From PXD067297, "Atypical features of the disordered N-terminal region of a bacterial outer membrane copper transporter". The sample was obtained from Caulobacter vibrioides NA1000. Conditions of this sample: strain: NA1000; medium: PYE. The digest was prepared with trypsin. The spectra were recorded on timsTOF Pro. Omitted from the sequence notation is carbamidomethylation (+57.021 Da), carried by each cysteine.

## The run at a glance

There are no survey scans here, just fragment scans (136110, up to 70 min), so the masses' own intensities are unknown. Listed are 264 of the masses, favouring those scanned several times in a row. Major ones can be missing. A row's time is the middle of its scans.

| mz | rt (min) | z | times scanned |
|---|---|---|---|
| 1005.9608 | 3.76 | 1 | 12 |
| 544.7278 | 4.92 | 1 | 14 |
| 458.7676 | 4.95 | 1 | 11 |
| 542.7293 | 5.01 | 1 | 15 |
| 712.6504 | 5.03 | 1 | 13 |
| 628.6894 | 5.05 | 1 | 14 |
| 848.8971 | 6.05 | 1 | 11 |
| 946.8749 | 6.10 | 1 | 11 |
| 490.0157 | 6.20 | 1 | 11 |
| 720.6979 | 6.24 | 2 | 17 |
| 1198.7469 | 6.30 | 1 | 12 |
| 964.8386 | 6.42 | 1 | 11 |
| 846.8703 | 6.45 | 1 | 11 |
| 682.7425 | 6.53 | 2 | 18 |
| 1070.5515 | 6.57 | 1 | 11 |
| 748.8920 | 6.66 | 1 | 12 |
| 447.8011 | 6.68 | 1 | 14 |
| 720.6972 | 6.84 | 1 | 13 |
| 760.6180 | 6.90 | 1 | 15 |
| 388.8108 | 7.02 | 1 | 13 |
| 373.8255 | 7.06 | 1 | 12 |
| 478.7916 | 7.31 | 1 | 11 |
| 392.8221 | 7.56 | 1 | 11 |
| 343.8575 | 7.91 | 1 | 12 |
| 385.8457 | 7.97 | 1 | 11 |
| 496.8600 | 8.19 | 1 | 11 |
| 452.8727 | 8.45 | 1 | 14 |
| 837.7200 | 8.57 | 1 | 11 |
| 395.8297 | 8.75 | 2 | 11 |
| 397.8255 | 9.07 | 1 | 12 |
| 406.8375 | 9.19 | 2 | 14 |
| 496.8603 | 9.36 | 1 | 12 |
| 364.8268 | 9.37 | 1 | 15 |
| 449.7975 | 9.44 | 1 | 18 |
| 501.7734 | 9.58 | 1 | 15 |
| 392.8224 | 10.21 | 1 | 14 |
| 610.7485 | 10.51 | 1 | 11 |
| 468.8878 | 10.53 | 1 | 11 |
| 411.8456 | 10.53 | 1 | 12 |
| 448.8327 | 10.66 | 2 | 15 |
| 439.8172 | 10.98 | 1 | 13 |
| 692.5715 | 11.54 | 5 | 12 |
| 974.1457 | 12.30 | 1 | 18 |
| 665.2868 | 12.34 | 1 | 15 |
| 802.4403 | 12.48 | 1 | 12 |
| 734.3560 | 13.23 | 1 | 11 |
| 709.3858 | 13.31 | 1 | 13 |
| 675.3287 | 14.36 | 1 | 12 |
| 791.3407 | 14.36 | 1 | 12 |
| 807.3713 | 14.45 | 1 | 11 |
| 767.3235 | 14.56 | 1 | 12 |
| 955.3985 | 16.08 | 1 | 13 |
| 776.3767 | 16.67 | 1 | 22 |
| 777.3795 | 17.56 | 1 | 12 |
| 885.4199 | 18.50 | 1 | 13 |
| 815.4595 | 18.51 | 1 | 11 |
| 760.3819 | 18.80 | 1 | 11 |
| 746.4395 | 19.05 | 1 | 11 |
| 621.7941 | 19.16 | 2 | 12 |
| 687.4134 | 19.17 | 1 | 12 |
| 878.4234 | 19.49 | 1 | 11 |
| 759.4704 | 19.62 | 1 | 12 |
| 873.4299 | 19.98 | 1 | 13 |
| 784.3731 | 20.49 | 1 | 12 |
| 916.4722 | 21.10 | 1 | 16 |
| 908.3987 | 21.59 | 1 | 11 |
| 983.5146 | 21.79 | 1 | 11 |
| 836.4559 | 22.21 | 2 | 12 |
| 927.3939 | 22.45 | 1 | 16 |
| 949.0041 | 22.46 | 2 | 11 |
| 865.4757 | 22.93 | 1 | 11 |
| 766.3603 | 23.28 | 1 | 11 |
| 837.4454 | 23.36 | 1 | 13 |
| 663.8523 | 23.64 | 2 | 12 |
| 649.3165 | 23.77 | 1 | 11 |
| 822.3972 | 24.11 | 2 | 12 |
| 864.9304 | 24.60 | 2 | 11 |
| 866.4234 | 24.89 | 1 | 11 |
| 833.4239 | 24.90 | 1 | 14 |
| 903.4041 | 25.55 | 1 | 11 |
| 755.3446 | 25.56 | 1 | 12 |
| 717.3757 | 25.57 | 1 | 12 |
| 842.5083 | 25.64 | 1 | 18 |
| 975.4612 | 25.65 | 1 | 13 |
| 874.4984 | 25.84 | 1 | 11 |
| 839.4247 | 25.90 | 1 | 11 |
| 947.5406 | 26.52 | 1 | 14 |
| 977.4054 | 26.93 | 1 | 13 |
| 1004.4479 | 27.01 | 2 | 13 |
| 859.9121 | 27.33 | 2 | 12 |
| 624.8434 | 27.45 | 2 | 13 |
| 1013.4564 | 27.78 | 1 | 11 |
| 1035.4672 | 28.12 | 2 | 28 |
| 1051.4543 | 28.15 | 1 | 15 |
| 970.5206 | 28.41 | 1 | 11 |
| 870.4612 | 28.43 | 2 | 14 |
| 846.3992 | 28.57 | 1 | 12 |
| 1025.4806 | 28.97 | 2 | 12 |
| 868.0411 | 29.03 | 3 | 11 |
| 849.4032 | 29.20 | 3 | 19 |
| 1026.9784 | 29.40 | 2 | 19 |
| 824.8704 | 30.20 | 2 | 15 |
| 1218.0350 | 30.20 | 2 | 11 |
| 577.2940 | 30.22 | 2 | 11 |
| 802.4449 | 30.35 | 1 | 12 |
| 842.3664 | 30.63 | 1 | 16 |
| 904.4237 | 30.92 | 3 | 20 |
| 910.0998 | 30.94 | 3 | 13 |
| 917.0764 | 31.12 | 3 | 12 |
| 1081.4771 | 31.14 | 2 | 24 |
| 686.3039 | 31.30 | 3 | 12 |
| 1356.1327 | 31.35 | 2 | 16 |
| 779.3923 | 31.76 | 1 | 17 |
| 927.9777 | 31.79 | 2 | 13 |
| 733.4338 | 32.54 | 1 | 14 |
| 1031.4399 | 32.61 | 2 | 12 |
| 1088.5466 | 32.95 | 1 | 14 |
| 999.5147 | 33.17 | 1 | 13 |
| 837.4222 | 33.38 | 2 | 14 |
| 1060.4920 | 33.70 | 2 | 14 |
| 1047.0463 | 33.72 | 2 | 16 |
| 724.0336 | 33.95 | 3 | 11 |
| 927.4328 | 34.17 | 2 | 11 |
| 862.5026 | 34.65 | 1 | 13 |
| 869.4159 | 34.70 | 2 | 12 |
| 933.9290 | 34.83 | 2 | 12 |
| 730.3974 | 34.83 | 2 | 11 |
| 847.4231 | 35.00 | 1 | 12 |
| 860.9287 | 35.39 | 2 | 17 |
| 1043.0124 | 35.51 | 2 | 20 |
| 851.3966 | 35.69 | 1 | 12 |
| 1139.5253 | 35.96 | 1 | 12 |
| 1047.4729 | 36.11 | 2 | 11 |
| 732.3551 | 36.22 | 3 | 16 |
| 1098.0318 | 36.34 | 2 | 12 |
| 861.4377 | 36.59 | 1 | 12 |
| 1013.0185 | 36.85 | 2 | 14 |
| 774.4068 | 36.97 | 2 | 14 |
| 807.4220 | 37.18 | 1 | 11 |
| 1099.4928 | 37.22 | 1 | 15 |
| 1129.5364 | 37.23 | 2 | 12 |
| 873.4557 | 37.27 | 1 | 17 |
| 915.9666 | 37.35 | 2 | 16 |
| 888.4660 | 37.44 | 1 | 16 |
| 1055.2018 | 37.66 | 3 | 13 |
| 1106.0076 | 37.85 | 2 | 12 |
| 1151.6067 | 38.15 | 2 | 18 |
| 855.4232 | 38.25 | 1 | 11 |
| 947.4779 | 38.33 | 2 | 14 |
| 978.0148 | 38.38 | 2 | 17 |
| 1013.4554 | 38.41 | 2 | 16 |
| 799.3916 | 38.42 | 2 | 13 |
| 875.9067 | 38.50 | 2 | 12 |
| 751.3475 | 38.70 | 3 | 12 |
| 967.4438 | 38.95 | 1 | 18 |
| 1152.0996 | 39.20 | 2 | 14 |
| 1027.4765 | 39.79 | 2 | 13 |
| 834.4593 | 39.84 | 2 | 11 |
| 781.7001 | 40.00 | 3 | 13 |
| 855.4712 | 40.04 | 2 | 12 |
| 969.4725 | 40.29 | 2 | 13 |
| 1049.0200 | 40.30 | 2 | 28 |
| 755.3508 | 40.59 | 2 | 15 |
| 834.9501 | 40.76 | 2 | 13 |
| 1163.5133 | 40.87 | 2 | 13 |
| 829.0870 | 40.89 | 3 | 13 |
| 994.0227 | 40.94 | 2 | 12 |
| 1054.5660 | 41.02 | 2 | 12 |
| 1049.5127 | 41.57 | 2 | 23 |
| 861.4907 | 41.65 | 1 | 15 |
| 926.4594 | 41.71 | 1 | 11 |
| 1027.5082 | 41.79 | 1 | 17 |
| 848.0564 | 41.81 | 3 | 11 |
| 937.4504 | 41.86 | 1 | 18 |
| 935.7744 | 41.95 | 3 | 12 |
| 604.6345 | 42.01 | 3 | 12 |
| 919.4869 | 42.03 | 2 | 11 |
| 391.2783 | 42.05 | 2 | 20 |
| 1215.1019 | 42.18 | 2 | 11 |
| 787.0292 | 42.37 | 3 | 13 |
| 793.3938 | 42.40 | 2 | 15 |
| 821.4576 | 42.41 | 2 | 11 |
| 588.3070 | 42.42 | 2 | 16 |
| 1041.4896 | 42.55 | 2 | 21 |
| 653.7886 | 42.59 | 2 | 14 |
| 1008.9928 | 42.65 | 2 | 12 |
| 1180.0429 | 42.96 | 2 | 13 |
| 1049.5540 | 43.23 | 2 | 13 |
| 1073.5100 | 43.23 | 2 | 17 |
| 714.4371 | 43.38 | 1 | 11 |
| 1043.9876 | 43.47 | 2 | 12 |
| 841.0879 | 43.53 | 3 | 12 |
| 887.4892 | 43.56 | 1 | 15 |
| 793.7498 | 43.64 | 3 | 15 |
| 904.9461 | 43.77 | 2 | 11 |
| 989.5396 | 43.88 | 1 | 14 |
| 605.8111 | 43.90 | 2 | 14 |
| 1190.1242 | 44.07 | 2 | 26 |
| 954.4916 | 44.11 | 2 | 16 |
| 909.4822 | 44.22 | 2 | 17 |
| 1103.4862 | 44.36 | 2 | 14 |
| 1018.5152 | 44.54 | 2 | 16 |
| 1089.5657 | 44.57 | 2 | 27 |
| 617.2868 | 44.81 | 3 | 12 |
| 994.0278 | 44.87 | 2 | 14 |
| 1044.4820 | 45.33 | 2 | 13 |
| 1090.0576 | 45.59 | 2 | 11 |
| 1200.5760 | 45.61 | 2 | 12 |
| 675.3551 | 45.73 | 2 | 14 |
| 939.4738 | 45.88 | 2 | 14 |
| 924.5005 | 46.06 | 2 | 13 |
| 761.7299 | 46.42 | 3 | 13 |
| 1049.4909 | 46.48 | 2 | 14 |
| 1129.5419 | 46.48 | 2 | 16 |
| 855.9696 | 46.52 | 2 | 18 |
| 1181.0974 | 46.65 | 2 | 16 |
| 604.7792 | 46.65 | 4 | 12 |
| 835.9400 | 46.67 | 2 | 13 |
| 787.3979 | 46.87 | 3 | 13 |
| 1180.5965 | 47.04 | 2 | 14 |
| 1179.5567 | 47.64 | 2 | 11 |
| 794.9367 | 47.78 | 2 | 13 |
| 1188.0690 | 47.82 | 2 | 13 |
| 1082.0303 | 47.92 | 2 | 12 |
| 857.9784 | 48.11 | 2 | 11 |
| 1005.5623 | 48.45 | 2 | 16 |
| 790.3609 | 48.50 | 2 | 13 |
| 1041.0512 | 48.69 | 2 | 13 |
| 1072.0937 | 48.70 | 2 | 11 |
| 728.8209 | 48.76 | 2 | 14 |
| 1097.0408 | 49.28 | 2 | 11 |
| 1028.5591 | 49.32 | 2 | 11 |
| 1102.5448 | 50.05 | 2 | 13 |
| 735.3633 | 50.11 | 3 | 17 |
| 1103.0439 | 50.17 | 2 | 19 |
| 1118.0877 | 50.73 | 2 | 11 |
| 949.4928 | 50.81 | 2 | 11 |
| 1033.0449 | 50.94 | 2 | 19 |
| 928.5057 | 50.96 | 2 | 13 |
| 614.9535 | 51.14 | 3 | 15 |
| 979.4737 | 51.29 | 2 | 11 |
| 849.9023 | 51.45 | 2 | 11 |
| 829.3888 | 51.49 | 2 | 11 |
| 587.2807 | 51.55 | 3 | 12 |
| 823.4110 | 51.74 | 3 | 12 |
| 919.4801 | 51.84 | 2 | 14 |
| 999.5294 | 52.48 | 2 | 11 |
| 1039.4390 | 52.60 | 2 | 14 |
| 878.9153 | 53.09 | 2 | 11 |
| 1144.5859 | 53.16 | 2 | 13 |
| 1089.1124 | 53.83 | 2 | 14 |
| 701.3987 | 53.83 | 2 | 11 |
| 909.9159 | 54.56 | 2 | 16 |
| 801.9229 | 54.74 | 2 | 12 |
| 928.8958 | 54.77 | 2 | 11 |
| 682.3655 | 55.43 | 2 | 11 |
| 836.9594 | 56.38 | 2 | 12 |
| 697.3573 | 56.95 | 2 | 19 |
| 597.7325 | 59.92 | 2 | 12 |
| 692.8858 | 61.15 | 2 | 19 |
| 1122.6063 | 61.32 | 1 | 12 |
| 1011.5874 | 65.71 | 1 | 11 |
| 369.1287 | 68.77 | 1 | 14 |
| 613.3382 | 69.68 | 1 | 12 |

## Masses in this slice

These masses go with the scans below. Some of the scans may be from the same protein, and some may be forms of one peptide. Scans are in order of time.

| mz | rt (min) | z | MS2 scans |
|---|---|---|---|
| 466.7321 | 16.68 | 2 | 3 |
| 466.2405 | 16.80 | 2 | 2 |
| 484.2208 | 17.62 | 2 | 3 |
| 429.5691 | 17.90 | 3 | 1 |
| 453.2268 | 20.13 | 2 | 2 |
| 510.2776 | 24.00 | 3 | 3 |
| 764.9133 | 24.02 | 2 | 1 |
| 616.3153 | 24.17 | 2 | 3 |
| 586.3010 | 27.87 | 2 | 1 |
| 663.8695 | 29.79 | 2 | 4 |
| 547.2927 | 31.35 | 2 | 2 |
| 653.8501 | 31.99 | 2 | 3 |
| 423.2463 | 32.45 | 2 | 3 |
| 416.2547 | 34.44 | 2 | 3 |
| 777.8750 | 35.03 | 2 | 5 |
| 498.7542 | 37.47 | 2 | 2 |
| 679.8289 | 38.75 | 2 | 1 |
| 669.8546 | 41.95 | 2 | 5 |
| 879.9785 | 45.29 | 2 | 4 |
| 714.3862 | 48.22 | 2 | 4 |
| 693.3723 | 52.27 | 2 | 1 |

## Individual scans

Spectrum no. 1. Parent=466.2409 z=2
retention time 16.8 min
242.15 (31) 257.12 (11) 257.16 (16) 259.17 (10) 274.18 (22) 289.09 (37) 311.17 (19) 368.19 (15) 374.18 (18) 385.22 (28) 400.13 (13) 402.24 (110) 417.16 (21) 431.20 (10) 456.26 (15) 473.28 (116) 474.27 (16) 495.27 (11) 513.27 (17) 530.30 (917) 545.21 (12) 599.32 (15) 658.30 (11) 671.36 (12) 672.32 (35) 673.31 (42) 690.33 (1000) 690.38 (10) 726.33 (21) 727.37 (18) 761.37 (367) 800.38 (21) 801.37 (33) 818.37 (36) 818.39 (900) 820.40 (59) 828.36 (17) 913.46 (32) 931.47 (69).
Rank 1: LGACGAQVR [0.99]
Marked peaks: [(242.15, "b3"), (257.12, "int GAQ"), (257.16, "y2-NH3"), (274.18, "y2"), (289.09, "int GAC"), (385.22, "y3-NH3"), (402.24, "y3"), (417.16, "int CGAQ"), (456.26, "y4-NH3"), (473.28, "y4"), (513.27, "y5-NH3"), (530.30, "y5"), (658.30, "b7"), (673.31, "y6-NH3"), (690.33, "y6"), (761.37, "y7"), (801.37, "y8-NH3"), (818.39, "y8"), (931.47, "prec")]

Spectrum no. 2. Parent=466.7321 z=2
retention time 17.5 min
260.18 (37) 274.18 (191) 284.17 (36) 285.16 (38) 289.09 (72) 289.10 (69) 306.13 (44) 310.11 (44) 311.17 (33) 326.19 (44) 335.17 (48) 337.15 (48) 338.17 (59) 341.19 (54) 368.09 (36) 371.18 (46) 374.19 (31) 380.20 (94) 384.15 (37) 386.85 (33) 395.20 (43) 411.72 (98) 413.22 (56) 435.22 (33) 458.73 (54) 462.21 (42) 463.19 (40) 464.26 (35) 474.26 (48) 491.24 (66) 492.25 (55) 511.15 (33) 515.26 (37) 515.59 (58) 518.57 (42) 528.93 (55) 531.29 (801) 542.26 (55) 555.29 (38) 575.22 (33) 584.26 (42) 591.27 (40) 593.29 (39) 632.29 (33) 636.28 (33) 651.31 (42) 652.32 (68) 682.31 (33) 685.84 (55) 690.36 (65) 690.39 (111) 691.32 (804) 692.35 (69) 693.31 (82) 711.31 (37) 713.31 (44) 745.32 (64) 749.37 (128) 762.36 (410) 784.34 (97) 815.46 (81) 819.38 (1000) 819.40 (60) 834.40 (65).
Against scan 1, the neutral mass is about 0.98 Da heavier. Shared peaks include that scan's y2. Moved by the same mass: scan 1's y4 to 474.26, y5 to 531.29, y6 to 691.32, y7 to 762.36, y8 to 819.38.
Rank 1: LGACGAQ[Deamidated]VR [0.98]
Marked peaks: [(274.18, "y2"), (289.10, "int GAC"), (474.26, "y4"), (531.29, "y5"), (691.32, "y6"), (745.32, "y7-NH3"), (762.36, "y7"), (819.38, "y8")]

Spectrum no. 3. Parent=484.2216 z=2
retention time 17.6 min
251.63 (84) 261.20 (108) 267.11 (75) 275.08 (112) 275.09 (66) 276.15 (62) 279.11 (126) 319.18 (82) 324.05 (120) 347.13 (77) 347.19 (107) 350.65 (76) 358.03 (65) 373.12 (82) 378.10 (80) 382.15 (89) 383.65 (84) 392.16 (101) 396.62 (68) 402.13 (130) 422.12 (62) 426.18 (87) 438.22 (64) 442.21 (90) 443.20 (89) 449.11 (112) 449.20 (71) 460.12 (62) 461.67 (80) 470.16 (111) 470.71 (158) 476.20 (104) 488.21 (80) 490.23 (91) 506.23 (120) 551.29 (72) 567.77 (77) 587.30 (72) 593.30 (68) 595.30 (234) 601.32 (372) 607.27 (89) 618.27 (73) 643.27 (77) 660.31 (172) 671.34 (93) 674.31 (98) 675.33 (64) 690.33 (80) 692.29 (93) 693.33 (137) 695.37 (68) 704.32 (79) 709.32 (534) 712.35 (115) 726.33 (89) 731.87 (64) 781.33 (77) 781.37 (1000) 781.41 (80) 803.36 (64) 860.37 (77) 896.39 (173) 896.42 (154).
Rank 1: ADADTFAEK [0.98]
Marked peaks: [(276.15, "y2"), (347.19, "y3"), (595.30, "y5"), (692.29, "b7"), (781.37, "y7"), (896.39, "y8")]

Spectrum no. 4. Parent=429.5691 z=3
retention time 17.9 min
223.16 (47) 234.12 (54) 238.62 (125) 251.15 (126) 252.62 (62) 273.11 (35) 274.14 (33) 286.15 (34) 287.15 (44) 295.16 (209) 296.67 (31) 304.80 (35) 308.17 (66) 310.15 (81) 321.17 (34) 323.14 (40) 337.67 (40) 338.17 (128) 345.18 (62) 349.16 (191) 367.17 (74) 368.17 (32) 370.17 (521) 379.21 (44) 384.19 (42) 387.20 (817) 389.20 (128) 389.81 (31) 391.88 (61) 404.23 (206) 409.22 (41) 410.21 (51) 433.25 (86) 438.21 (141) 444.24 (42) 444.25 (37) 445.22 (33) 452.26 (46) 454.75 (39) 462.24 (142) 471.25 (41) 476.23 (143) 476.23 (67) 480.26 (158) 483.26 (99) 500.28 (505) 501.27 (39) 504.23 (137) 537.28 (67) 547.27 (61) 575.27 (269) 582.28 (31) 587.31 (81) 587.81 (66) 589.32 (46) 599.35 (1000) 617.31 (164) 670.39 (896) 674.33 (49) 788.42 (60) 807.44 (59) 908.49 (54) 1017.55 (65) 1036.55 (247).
Rank 1: LHGATHAVIPDR [0.99]
Marked peaks: [(223.16, "a2"), (251.15, "b2"), (308.17, "b3"), (310.15, "int ATH"), (367.17, "int HGAT"), (370.17, "y3-NH3"), (379.21, "b4"), (387.20, "y3"), (391.88, "y11^3"), (404.23, "y7^2"), (409.22, "int THAV"), (452.26, "a5"), (454.75, "y8^2"), (462.24, "b5-H2O"), (480.26, "b5"), (483.26, "y4-NH3"), (500.28, "y4"), (599.35, "y5"), (617.31, "b6"), (670.39, "y6"), (807.44, "y7"), (908.49, "y8"), (1036.55, "y10")]

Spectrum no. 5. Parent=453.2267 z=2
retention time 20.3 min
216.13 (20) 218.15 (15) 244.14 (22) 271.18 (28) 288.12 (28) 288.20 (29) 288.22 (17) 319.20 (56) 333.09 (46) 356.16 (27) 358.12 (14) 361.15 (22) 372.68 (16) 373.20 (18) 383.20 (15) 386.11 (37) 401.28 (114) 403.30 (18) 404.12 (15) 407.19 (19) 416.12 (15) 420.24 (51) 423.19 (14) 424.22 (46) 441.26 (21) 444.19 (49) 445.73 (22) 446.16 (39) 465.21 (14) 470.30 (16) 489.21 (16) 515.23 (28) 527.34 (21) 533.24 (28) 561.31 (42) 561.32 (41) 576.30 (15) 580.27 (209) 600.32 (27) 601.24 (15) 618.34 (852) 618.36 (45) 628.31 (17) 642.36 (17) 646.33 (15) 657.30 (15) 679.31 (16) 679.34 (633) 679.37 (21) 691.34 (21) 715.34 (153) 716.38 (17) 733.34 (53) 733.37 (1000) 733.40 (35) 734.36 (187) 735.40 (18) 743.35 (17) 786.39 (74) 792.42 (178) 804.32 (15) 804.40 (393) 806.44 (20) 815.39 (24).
Rank 1: TADGCIIR [0.99]
Marked peaks: [(271.18, "y2-NH3"), (288.12, "b3"), (288.20, "y2"), (333.09, "int DGC"), (401.28, "y3"), (404.12, "int ADGC"), (561.32, "y4"), (618.34, "y5"), (715.34, "y6-H2O"), (733.37, "y6"), (786.39, "y7-H2O"), (804.40, "y7")]

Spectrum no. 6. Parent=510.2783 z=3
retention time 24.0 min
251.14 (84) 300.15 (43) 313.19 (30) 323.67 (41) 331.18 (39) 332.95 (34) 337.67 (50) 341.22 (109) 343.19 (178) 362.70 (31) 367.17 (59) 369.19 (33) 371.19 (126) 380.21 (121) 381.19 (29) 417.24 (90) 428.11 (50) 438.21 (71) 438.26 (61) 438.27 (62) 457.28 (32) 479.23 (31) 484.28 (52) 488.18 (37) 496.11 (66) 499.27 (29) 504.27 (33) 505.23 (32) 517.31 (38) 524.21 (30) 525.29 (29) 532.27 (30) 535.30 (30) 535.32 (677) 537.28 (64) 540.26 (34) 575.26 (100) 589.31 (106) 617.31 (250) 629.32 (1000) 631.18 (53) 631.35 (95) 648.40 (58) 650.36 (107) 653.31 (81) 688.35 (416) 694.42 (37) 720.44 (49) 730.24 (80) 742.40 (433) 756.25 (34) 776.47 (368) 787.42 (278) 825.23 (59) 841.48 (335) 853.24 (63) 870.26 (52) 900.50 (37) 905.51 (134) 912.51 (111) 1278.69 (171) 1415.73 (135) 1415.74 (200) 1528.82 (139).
Against scan 4, this peptide measures about 242.13 Da heavier. Recurring here: scan 4's b6. Shifted by that mass, divided by the ion's charge: scan 4's y3 to 629.32 (y5 here), y4 to 742.40 (y6 here), y5 to 841.48 (y7 here), y6 to 912.51 (y8 here), y7^2 to 525.29 (y9^2 here).
Rank 1: LHGATHAVIPDRIE [0.99]
Marked peaks: [(300.15, "b6-H2O^2"), (362.70, "y6-H2O^2"), (367.17, "int HGAT"), (369.19, "int PDR"), (381.19, "int ATHA"), (417.24, "y3"), (504.27, "prec-H2O^3"), (525.29, "y9^2"), (532.27, "y4"), (617.31, "b6"), (629.32, "y5"), (688.35, "b7"), (742.40, "y6"), (787.42, "b8"), (841.48, "y7"), (900.50, "b9"), (912.51, "y8"), (1278.69, "y12"), (1415.74, "y13"), (1528.82, "prec")]

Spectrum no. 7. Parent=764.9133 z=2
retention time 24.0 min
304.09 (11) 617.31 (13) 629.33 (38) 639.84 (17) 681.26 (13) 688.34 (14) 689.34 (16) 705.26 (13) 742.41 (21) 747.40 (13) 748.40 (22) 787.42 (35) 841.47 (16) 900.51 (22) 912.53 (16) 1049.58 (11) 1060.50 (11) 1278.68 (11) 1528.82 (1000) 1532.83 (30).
Same neutral mass as scan 6, in a different charge state and at about the same time. The peaks in common include scan 6's b7, b8, b9, y5, y6, y7, y8 and y12.
Rank 1: LHGATHAVIPDRIE [0.90]
Marked peaks: [(617.31, "b6"), (629.33, "y5"), (639.84, "y12^2"), (688.34, "b7"), (742.41, "y6"), (787.42, "b8"), (841.47, "y7"), (900.51, "b9"), (912.53, "y8"), (1049.58, "y9"), (1278.68, "y12"), (1528.82, "prec")]

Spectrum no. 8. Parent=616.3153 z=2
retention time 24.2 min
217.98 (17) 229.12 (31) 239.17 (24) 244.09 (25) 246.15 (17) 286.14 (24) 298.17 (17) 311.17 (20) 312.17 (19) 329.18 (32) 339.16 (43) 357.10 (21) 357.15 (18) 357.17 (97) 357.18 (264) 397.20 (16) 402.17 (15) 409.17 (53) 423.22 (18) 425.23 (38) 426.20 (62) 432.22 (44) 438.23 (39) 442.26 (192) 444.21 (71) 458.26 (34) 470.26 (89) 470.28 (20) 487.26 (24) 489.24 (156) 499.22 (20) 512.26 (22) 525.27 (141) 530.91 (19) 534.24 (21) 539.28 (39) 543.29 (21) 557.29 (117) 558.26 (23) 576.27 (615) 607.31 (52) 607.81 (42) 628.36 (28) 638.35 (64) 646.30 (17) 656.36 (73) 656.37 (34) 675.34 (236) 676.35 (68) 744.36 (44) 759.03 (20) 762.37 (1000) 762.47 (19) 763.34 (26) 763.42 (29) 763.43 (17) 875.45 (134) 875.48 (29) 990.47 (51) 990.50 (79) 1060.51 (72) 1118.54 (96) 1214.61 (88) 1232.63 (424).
Rank 1: LGADISVSGGEAR [0.99]
Marked peaks: [(229.12, "int DI"), (246.15, "y2"), (339.16, "b4-H2O"), (357.18, "b4"), (432.22, "y4"), (438.23, "y9^2"), (442.26, "a5"), (470.26, "b5"), (489.24, "y5"), (539.28, "b6-H2O"), (557.29, "b6"), (558.26, "y6-H2O"), (576.27, "y6"), (607.31, "prec-H2O^2"), (607.81, "prec-NH3^2"), (628.36, "a7"), (638.35, "b7-H2O"), (656.36, "b7"), (675.34, "y7"), (744.36, "y8-H2O"), (762.37, "y8"), (875.45, "y9"), (990.47, "y10"), (1118.54, "y12")]

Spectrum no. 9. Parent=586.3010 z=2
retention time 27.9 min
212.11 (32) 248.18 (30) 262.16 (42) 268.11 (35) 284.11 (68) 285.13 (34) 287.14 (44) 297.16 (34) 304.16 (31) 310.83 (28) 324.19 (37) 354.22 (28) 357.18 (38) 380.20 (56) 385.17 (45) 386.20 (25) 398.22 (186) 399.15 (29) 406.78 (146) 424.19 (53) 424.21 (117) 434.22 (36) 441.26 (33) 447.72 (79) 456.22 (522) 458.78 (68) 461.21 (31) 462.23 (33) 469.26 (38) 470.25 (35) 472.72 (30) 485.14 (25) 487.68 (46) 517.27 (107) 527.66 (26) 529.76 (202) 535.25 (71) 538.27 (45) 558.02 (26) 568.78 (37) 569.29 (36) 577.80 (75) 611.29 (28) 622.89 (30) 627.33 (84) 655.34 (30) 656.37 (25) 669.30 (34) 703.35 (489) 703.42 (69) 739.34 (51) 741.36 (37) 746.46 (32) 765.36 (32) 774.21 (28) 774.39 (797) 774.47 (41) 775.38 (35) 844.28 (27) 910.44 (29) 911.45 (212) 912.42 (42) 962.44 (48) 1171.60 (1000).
Rank 1: LFHAWNVER [0.99]
Marked peaks: [(285.13, "int FH"), (287.14, "y2-NH3"), (304.16, "y2"), (386.20, "y3-NH3"), (398.22, "b3"), (441.26, "a4"), (447.72, "y7-NH3^2"), (456.22, "y7^2"), (469.26, "b4"), (517.27, "y4"), (529.76, "y8^2"), (577.80, "prec-NH3^2"), (627.33, "a5"), (655.34, "b5"), (703.35, "y5"), (774.39, "y6"), (911.45, "y7"), (1171.60, "prec")]

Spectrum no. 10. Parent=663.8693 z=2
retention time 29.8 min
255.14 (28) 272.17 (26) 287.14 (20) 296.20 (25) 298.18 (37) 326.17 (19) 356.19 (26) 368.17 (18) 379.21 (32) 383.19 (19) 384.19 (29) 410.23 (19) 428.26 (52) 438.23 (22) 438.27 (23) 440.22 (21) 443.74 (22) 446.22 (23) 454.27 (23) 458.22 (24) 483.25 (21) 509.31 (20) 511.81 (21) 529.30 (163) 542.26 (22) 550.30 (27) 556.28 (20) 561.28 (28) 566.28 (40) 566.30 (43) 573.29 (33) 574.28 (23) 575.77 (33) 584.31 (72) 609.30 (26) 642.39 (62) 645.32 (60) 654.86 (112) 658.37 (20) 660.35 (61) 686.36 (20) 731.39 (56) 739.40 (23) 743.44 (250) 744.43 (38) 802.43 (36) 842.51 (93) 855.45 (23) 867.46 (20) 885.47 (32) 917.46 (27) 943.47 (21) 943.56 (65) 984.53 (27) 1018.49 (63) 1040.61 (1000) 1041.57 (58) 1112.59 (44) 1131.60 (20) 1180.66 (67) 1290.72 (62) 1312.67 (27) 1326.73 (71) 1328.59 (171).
Rank 1: GAGTPTVTITGVPR [0.99]
Marked peaks: [(255.14, "y2-NH3"), (272.17, "y2"), (287.14, "b4"), (298.18, "int PTV"), (356.19, "a5"), (384.19, "b5"), (428.26, "y4"), (511.81, "y10-H2O^2"), (529.30, "y5"), (566.30, "b7-H2O"), (584.31, "b7"), (642.39, "y6"), (654.86, "prec-H2O^2"), (743.44, "y7"), (842.51, "y8"), (943.56, "y9"), (1040.61, "y10"), (1180.66, "y12-H2O"), (1326.73, "prec")]

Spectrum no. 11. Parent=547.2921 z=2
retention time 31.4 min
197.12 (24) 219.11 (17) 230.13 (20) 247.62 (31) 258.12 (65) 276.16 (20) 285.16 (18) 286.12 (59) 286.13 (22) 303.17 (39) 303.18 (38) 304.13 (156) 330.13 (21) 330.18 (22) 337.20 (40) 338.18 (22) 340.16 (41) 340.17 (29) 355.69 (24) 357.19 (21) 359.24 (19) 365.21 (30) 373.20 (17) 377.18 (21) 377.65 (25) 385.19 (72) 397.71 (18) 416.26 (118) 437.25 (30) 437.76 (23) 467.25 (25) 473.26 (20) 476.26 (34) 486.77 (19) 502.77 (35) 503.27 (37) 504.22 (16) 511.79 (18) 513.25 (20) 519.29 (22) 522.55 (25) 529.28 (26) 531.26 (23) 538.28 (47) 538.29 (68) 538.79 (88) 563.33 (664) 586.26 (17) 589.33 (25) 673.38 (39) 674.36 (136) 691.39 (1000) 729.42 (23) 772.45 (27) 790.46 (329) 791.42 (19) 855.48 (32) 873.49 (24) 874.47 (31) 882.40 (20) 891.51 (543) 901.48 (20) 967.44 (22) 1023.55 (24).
Rank 1: AMTVQFIQR [0.99]
Marked peaks: [(285.16, "y2-H2O"), (286.12, "b3-H2O"), (303.18, "y2"), (304.13, "b3"), (385.19, "b4-H2O"), (416.26, "y3"), (437.25, "y7-H2O^2"), (502.77, "y8-H2O^2"), (503.27, "y8-NH3^2"), (513.25, "b5-H2O"), (531.26, "b5"), (538.29, "prec-H2O^2"), (538.79, "prec-NH3^2"), (563.33, "y4"), (674.36, "y5-NH3"), (691.39, "y5"), (790.46, "y6"), (791.42, "b7"), (873.49, "y7-H2O"), (874.47, "y7-NH3"), (891.51, "y7")]

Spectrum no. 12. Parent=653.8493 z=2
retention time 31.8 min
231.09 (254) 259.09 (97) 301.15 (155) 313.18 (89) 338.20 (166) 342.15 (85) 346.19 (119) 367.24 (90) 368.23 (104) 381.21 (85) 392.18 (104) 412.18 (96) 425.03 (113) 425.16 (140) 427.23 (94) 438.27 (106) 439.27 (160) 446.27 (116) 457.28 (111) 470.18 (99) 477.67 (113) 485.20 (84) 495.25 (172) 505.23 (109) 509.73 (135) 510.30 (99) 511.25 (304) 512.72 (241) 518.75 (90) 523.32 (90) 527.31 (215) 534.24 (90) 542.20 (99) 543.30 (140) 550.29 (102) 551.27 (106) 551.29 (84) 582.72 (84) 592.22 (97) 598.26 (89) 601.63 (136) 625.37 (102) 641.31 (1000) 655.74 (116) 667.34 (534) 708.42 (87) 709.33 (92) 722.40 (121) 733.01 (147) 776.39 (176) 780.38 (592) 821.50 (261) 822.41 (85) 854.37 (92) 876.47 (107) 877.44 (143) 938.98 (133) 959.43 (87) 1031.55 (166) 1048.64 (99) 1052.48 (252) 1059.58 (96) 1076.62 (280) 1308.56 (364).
Rank 1: IATQLPPVAGQPD [0.60]
Marked peaks: [(470.18, "y5-NH3"), (510.30, "b5-NH3"), (527.31, "b5"), (780.38, "y8"), (1059.58, "b11-NH3"), (1076.62, "b11")]

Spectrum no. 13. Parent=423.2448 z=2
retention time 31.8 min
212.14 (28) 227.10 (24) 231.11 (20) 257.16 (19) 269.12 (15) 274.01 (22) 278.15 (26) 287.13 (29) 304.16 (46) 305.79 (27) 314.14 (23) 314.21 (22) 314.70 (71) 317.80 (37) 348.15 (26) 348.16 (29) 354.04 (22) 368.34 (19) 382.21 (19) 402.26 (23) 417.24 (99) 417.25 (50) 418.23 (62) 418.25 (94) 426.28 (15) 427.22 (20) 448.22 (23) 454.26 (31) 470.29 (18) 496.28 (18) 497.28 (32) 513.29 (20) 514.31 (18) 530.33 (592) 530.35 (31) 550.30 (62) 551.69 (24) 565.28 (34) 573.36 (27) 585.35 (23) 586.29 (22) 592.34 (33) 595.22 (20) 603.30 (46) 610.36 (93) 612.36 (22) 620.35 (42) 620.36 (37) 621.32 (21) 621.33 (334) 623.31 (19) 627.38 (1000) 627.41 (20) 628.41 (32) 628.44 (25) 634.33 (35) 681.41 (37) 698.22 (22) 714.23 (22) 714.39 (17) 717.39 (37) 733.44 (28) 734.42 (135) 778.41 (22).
Rank 1: FAPLLER [0.95]
Marked peaks: [(257.16, "y4-NH3^2"), (287.13, "y2-NH3"), (304.16, "y2"), (417.25, "y3"), (513.29, "y4-NH3"), (530.33, "y4"), (610.36, "y5-NH3"), (627.38, "y5")]

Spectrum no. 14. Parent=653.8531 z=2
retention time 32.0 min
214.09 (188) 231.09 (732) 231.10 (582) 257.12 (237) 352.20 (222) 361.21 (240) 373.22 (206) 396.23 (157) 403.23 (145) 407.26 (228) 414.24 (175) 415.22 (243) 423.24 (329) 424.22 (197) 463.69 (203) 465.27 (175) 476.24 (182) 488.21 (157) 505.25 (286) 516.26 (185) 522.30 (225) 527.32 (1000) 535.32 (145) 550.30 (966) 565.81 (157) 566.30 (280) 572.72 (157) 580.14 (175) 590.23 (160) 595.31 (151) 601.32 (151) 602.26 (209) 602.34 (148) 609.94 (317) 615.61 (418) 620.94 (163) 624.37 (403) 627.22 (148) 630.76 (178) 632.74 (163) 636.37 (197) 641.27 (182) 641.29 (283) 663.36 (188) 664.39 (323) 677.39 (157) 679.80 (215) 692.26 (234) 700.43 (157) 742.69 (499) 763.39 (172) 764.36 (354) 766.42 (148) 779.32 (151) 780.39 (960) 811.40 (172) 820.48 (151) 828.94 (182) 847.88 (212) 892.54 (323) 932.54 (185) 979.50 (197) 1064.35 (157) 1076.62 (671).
Rank 1: IATQLPPVAGQPD [0.60]
Marked peaks: [(231.10, "y2"), (257.12, "int AGQ"), (396.23, "b4-H2O"), (414.24, "b4"), (527.32, "b5"), (550.30, "int PPVAGQ"), (624.37, "b6"), (780.39, "y8"), (820.48, "b8"), (1076.62, "b11")]

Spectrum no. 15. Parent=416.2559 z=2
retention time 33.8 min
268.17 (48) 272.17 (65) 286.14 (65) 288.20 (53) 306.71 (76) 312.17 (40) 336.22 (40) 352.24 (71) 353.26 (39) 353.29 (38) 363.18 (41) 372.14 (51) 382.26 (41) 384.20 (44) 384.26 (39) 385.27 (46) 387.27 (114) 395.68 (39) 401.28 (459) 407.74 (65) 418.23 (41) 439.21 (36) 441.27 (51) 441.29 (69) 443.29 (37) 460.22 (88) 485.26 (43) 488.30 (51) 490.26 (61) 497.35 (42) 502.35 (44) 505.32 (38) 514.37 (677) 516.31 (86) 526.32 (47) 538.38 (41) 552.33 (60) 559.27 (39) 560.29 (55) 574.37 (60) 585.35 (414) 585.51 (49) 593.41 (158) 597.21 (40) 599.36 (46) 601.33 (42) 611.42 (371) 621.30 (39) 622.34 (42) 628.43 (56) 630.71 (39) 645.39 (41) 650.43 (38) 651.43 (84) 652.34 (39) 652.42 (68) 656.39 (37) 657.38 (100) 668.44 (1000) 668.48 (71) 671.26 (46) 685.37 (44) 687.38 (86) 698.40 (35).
Rank 1: YGPLLIR [0.99]
Marked peaks: [(384.26, "y3-NH3"), (401.28, "y3"), (407.74, "prec-NH3^2"), (497.35, "y4-NH3"), (514.37, "y4"), (611.42, "y5"), (668.44, "y6")]

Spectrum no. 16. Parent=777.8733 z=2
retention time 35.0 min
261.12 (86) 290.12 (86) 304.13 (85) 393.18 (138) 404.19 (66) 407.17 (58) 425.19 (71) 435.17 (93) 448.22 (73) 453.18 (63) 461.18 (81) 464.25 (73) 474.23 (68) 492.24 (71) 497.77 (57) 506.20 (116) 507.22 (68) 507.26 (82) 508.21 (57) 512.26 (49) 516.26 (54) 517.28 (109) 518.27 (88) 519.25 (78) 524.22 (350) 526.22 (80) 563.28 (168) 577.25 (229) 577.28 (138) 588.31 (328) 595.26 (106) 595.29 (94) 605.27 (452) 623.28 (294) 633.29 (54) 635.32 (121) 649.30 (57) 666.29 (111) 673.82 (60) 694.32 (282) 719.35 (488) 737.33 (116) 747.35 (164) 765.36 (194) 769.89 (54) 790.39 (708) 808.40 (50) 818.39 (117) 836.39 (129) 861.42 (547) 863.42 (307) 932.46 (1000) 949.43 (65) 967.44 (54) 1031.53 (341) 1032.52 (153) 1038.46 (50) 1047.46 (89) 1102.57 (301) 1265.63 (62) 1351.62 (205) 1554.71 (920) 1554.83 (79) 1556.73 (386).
Rank 1: MGTYAVAAAMAGGEVR [0.99]
Marked peaks: [(290.12, "b3"), (393.18, "int GTYA"), (435.17, "b4-H2O"), (453.18, "b4"), (506.20, "b5-H2O"), (507.26, "y11-H2O^2"), (524.22, "b5"), (588.31, "y6"), (595.29, "a6"), (605.27, "b6-H2O"), (623.28, "b6"), (694.32, "b7"), (719.35, "y7"), (747.35, "b8-H2O"), (765.36, "b8"), (790.39, "y8"), (808.40, "a9"), (818.39, "b9-H2O"), (836.39, "b9"), (861.42, "y9"), (932.46, "y10"), (949.43, "b10-H2O"), (967.44, "b10"), (1031.53, "y11"), (1102.57, "y12"), (1265.63, "y13")]

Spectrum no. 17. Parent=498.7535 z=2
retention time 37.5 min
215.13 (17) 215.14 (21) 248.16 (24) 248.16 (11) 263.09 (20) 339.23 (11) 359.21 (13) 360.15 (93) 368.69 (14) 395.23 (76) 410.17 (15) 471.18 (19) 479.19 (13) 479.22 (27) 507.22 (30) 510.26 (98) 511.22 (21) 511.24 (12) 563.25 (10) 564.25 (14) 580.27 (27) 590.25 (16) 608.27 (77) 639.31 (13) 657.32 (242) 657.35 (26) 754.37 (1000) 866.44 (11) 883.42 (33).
Rank 1: LEPFDFTK [0.99]
Marked peaks: [(215.14, "a2"), (248.16, "y2"), (360.15, "int PFD"), (368.69, "y6-H2O^2"), (395.23, "y3"), (410.17, "int FDF"), (507.22, "int PFDF"), (510.26, "y4"), (511.22, "int FDFT"), (608.27, "int PFDFT"), (639.31, "y5-H2O"), (657.32, "y5"), (754.37, "y6"), (883.42, "y7")]

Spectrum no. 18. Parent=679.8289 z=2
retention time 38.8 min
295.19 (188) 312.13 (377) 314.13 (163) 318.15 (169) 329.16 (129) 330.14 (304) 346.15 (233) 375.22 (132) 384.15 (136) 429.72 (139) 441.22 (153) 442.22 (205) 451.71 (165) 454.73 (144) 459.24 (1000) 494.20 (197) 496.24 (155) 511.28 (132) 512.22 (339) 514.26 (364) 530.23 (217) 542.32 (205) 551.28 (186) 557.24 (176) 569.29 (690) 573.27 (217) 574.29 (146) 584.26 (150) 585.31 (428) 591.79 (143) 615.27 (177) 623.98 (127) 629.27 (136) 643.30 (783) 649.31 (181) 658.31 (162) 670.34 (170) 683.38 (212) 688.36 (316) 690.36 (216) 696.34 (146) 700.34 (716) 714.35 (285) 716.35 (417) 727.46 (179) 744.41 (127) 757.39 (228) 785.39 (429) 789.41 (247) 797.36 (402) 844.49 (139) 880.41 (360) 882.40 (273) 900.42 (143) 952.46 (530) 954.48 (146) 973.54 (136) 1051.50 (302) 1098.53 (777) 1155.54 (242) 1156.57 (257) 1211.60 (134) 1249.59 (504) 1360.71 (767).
Rank 1: EAPMTIAADPTLE [0.99]
Marked peaks: [(459.24, "y4"), (512.22, "b5-H2O"), (530.23, "b5"), (585.31, "int PMTIAA"), (643.30, "b6"), (696.34, "b7-H2O"), (714.35, "b7"), (716.35, "y7"), (785.39, "b8"), (882.40, "b9-H2O"), (900.42, "b9"), (1098.53, "b11"), (1211.60, "b12")]

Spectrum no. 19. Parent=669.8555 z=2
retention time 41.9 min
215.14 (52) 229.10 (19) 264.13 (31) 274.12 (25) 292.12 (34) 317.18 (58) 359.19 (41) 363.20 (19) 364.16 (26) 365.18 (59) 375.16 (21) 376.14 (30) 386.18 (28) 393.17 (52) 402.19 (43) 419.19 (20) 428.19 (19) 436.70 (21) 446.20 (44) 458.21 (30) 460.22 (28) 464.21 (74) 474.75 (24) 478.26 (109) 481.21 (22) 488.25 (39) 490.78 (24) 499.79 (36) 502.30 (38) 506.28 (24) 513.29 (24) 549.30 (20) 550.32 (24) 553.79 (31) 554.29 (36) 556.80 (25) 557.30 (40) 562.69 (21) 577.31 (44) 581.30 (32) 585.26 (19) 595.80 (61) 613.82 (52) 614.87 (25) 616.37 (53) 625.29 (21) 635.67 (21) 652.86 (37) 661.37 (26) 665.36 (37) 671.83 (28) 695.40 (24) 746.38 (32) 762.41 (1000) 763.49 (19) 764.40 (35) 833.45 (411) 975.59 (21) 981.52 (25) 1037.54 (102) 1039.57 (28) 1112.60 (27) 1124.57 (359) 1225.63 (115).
Rank 1: ITSGFAPYDLVR [0.99]
Marked peaks: [(215.14, "b2"), (359.19, "b4"), (393.17, "int TSGF"), (488.25, "b5-H2O"), (502.30, "y4"), (553.79, "y10-H2O^2"), (554.29, "y10-H2O^2+i"), (665.36, "y5"), (762.41, "y6"), (833.45, "y7"), (1037.54, "y9"), (1124.57, "y10")]

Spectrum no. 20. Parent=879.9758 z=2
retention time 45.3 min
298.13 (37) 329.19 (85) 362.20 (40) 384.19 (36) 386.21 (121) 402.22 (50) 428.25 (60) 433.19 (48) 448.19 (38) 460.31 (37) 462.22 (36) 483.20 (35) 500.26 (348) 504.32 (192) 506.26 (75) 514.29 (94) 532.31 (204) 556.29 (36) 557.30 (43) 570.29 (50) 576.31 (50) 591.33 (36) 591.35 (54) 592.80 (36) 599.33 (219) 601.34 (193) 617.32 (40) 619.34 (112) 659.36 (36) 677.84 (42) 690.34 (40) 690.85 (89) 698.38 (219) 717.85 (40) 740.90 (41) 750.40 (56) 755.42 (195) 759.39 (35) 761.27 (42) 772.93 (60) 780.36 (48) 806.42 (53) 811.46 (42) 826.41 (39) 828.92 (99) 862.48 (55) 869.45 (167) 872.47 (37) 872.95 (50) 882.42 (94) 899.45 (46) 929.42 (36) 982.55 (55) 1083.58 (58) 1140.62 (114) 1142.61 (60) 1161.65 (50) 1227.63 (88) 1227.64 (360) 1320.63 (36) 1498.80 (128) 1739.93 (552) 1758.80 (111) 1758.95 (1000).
Rank 1: FLTGLSGTLNGVVNGPGR [0.99]
Marked peaks: [(329.19, "y3"), (362.20, "b3"), (386.21, "y4"), (500.26, "y5"), (504.32, "a5"), (514.29, "b5-H2O"), (532.31, "b5"), (591.35, "a6"), (599.33, "y6"), (601.34, "b6-H2O"), (619.34, "b6"), (690.85, "y15-NH3^2"), (740.90, "y16-H2O^2"), (755.42, "y8"), (759.39, "b8-H2O"), (869.45, "y9"), (982.55, "y10"), (1083.58, "y11"), (1140.62, "y12"), (1142.61, "b12-H2O"), (1227.64, "y13"), (1498.80, "y16"), (1758.95, "prec")]

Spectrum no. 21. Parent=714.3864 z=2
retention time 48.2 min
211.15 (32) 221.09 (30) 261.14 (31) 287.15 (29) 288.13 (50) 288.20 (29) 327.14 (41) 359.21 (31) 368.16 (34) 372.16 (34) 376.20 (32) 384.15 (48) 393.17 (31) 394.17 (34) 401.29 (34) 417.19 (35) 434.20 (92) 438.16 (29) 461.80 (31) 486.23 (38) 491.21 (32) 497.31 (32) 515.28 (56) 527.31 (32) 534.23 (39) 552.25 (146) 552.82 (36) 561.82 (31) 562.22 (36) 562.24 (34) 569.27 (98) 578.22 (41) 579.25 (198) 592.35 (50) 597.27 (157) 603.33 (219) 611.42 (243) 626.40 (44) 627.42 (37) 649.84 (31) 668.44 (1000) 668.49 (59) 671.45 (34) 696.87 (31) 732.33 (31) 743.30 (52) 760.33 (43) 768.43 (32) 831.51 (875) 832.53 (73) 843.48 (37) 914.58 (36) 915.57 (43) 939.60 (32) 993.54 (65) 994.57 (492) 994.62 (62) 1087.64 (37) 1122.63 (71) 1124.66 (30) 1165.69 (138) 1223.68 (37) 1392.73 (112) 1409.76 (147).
Against scan 15, this peptide measures about 596.26 Da heavier. Recurring here: that scan's y3, y5 and y6.
Rank 1: GFTQYYGPLLIR [0.99]
Marked peaks: [(288.13, "b3-H2O"), (288.20, "y2"), (401.29, "y3"), (434.20, "b4"), (561.82, "y9^2"), (569.27, "a5"), (579.25, "b5-H2O"), (597.27, "b5"), (603.33, "y10-H2O^2"), (611.42, "y5"), (668.44, "y6"), (732.33, "a6"), (743.30, "b6-NH3"), (760.33, "b6"), (831.51, "y7"), (994.57, "y8"), (1122.63, "y9"), (1223.68, "y10")]

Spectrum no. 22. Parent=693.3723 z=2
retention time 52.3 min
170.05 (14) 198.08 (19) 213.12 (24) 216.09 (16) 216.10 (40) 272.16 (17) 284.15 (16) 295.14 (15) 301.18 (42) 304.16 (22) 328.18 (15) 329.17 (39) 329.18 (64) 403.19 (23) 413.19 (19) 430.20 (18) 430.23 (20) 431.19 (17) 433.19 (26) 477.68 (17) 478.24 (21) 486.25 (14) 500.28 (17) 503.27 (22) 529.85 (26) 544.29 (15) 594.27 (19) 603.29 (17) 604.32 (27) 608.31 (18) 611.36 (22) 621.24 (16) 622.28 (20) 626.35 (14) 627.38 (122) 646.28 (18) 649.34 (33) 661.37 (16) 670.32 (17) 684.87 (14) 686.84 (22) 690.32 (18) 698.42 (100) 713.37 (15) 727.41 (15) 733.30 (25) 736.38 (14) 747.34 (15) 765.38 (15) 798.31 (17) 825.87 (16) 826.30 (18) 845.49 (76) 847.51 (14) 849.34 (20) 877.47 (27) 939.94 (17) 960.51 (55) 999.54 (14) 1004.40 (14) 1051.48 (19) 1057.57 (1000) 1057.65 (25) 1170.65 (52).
Rank 1: GSALPDFAPLLER [0.99]
Marked peaks: [(216.10, "b3"), (272.16, "int SAL"), (301.18, "a4"), (304.16, "y2"), (329.18, "b4"), (431.19, "int PDFA"), (627.38, "y5"), (670.32, "b7-H2O"), (684.87, "prec-NH3^2"), (698.42, "y6"), (845.49, "y7"), (960.51, "y8"), (1057.57, "y9"), (1170.65, "y10")]

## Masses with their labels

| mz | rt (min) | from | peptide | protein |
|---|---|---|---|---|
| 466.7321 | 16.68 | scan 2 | LGACGAQ[Deamidated]VR | murA |
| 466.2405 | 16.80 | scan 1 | LGACGAQVR | murA |
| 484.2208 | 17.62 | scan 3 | ADADTFAEK | M61 glycyl aminopeptidase (A0A0H3CCL1) |
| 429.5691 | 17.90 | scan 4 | LHGATHAVIPDR | murA |
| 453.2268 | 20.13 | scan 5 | TADGCIIR | murA |
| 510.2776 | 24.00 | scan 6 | LHGATHAVIPDRIE | murA |
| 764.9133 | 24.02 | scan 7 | LHGATHAVIPDRIE | murA |
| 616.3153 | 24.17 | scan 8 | LGADISVSGGEAR | murA |
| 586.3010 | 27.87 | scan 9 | LFHAWNVER | M61 glycyl aminopeptidase (A0A0H3CCL1) |
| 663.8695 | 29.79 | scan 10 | GAGTPTVTITGVPR | murA |
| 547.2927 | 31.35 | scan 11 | AMTVQFIQR | M61 glycyl aminopeptidase (A0A0H3CCL1) |
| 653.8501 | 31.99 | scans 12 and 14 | IATQLPPVAGQPD (uncertain) | M61 glycyl aminopeptidase (A0A0H3CCL1), if the peptide is right |
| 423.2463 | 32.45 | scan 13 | FAPLLER | M61 glycyl aminopeptidase (A0A0H3CCL1) |
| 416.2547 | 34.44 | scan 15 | YGPLLIR | M61 glycyl aminopeptidase (A0A0H3CCL1) |
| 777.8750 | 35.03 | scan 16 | MGTYAVAAAMAGGEVR | murA |
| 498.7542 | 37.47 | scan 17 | LEPFDFTK | M61 glycyl aminopeptidase (A0A0H3CCL1) |
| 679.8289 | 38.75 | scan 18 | EAPMTIAADPTLE | M61 glycyl aminopeptidase (A0A0H3CCL1) |
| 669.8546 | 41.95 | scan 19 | ITSGFAPYDLVR | murA |
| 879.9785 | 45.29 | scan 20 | FLTGLSGTLNGVVNGPGR | M61 glycyl aminopeptidase (A0A0H3CCL1) |
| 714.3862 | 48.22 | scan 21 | GFTQYYGPLLIR | M61 glycyl aminopeptidase (A0A0H3CCL1) |
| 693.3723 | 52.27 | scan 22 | GSALPDFAPLLER | M61 glycyl aminopeptidase (A0A0H3CCL1) |

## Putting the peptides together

- Scans 1, 2, 4, 5, 6, 7, 8, 10, 16 and 19: 8 peptides of UDP-N-acetylglucosamine 1-carboxyvinyltransferase (murA, B8GZB1). These scans cover residues 82-93, 212-255, 281-288, 346-358 and 411-419 of its 429 residues.
- Scans 3, 9, 11, 13, 15, 17, 18, 20, 21 and 22: 10 peptides of M61 glycyl aminopeptidase (CCNA_02622, A0A0H3CCL1). These scans cover residues 225-233, 300-308, 314-321, 333-344, 354-371, 474-486, 562-570 and 575-587 of its 618 residues. Scans 12 and 14 may belong here too.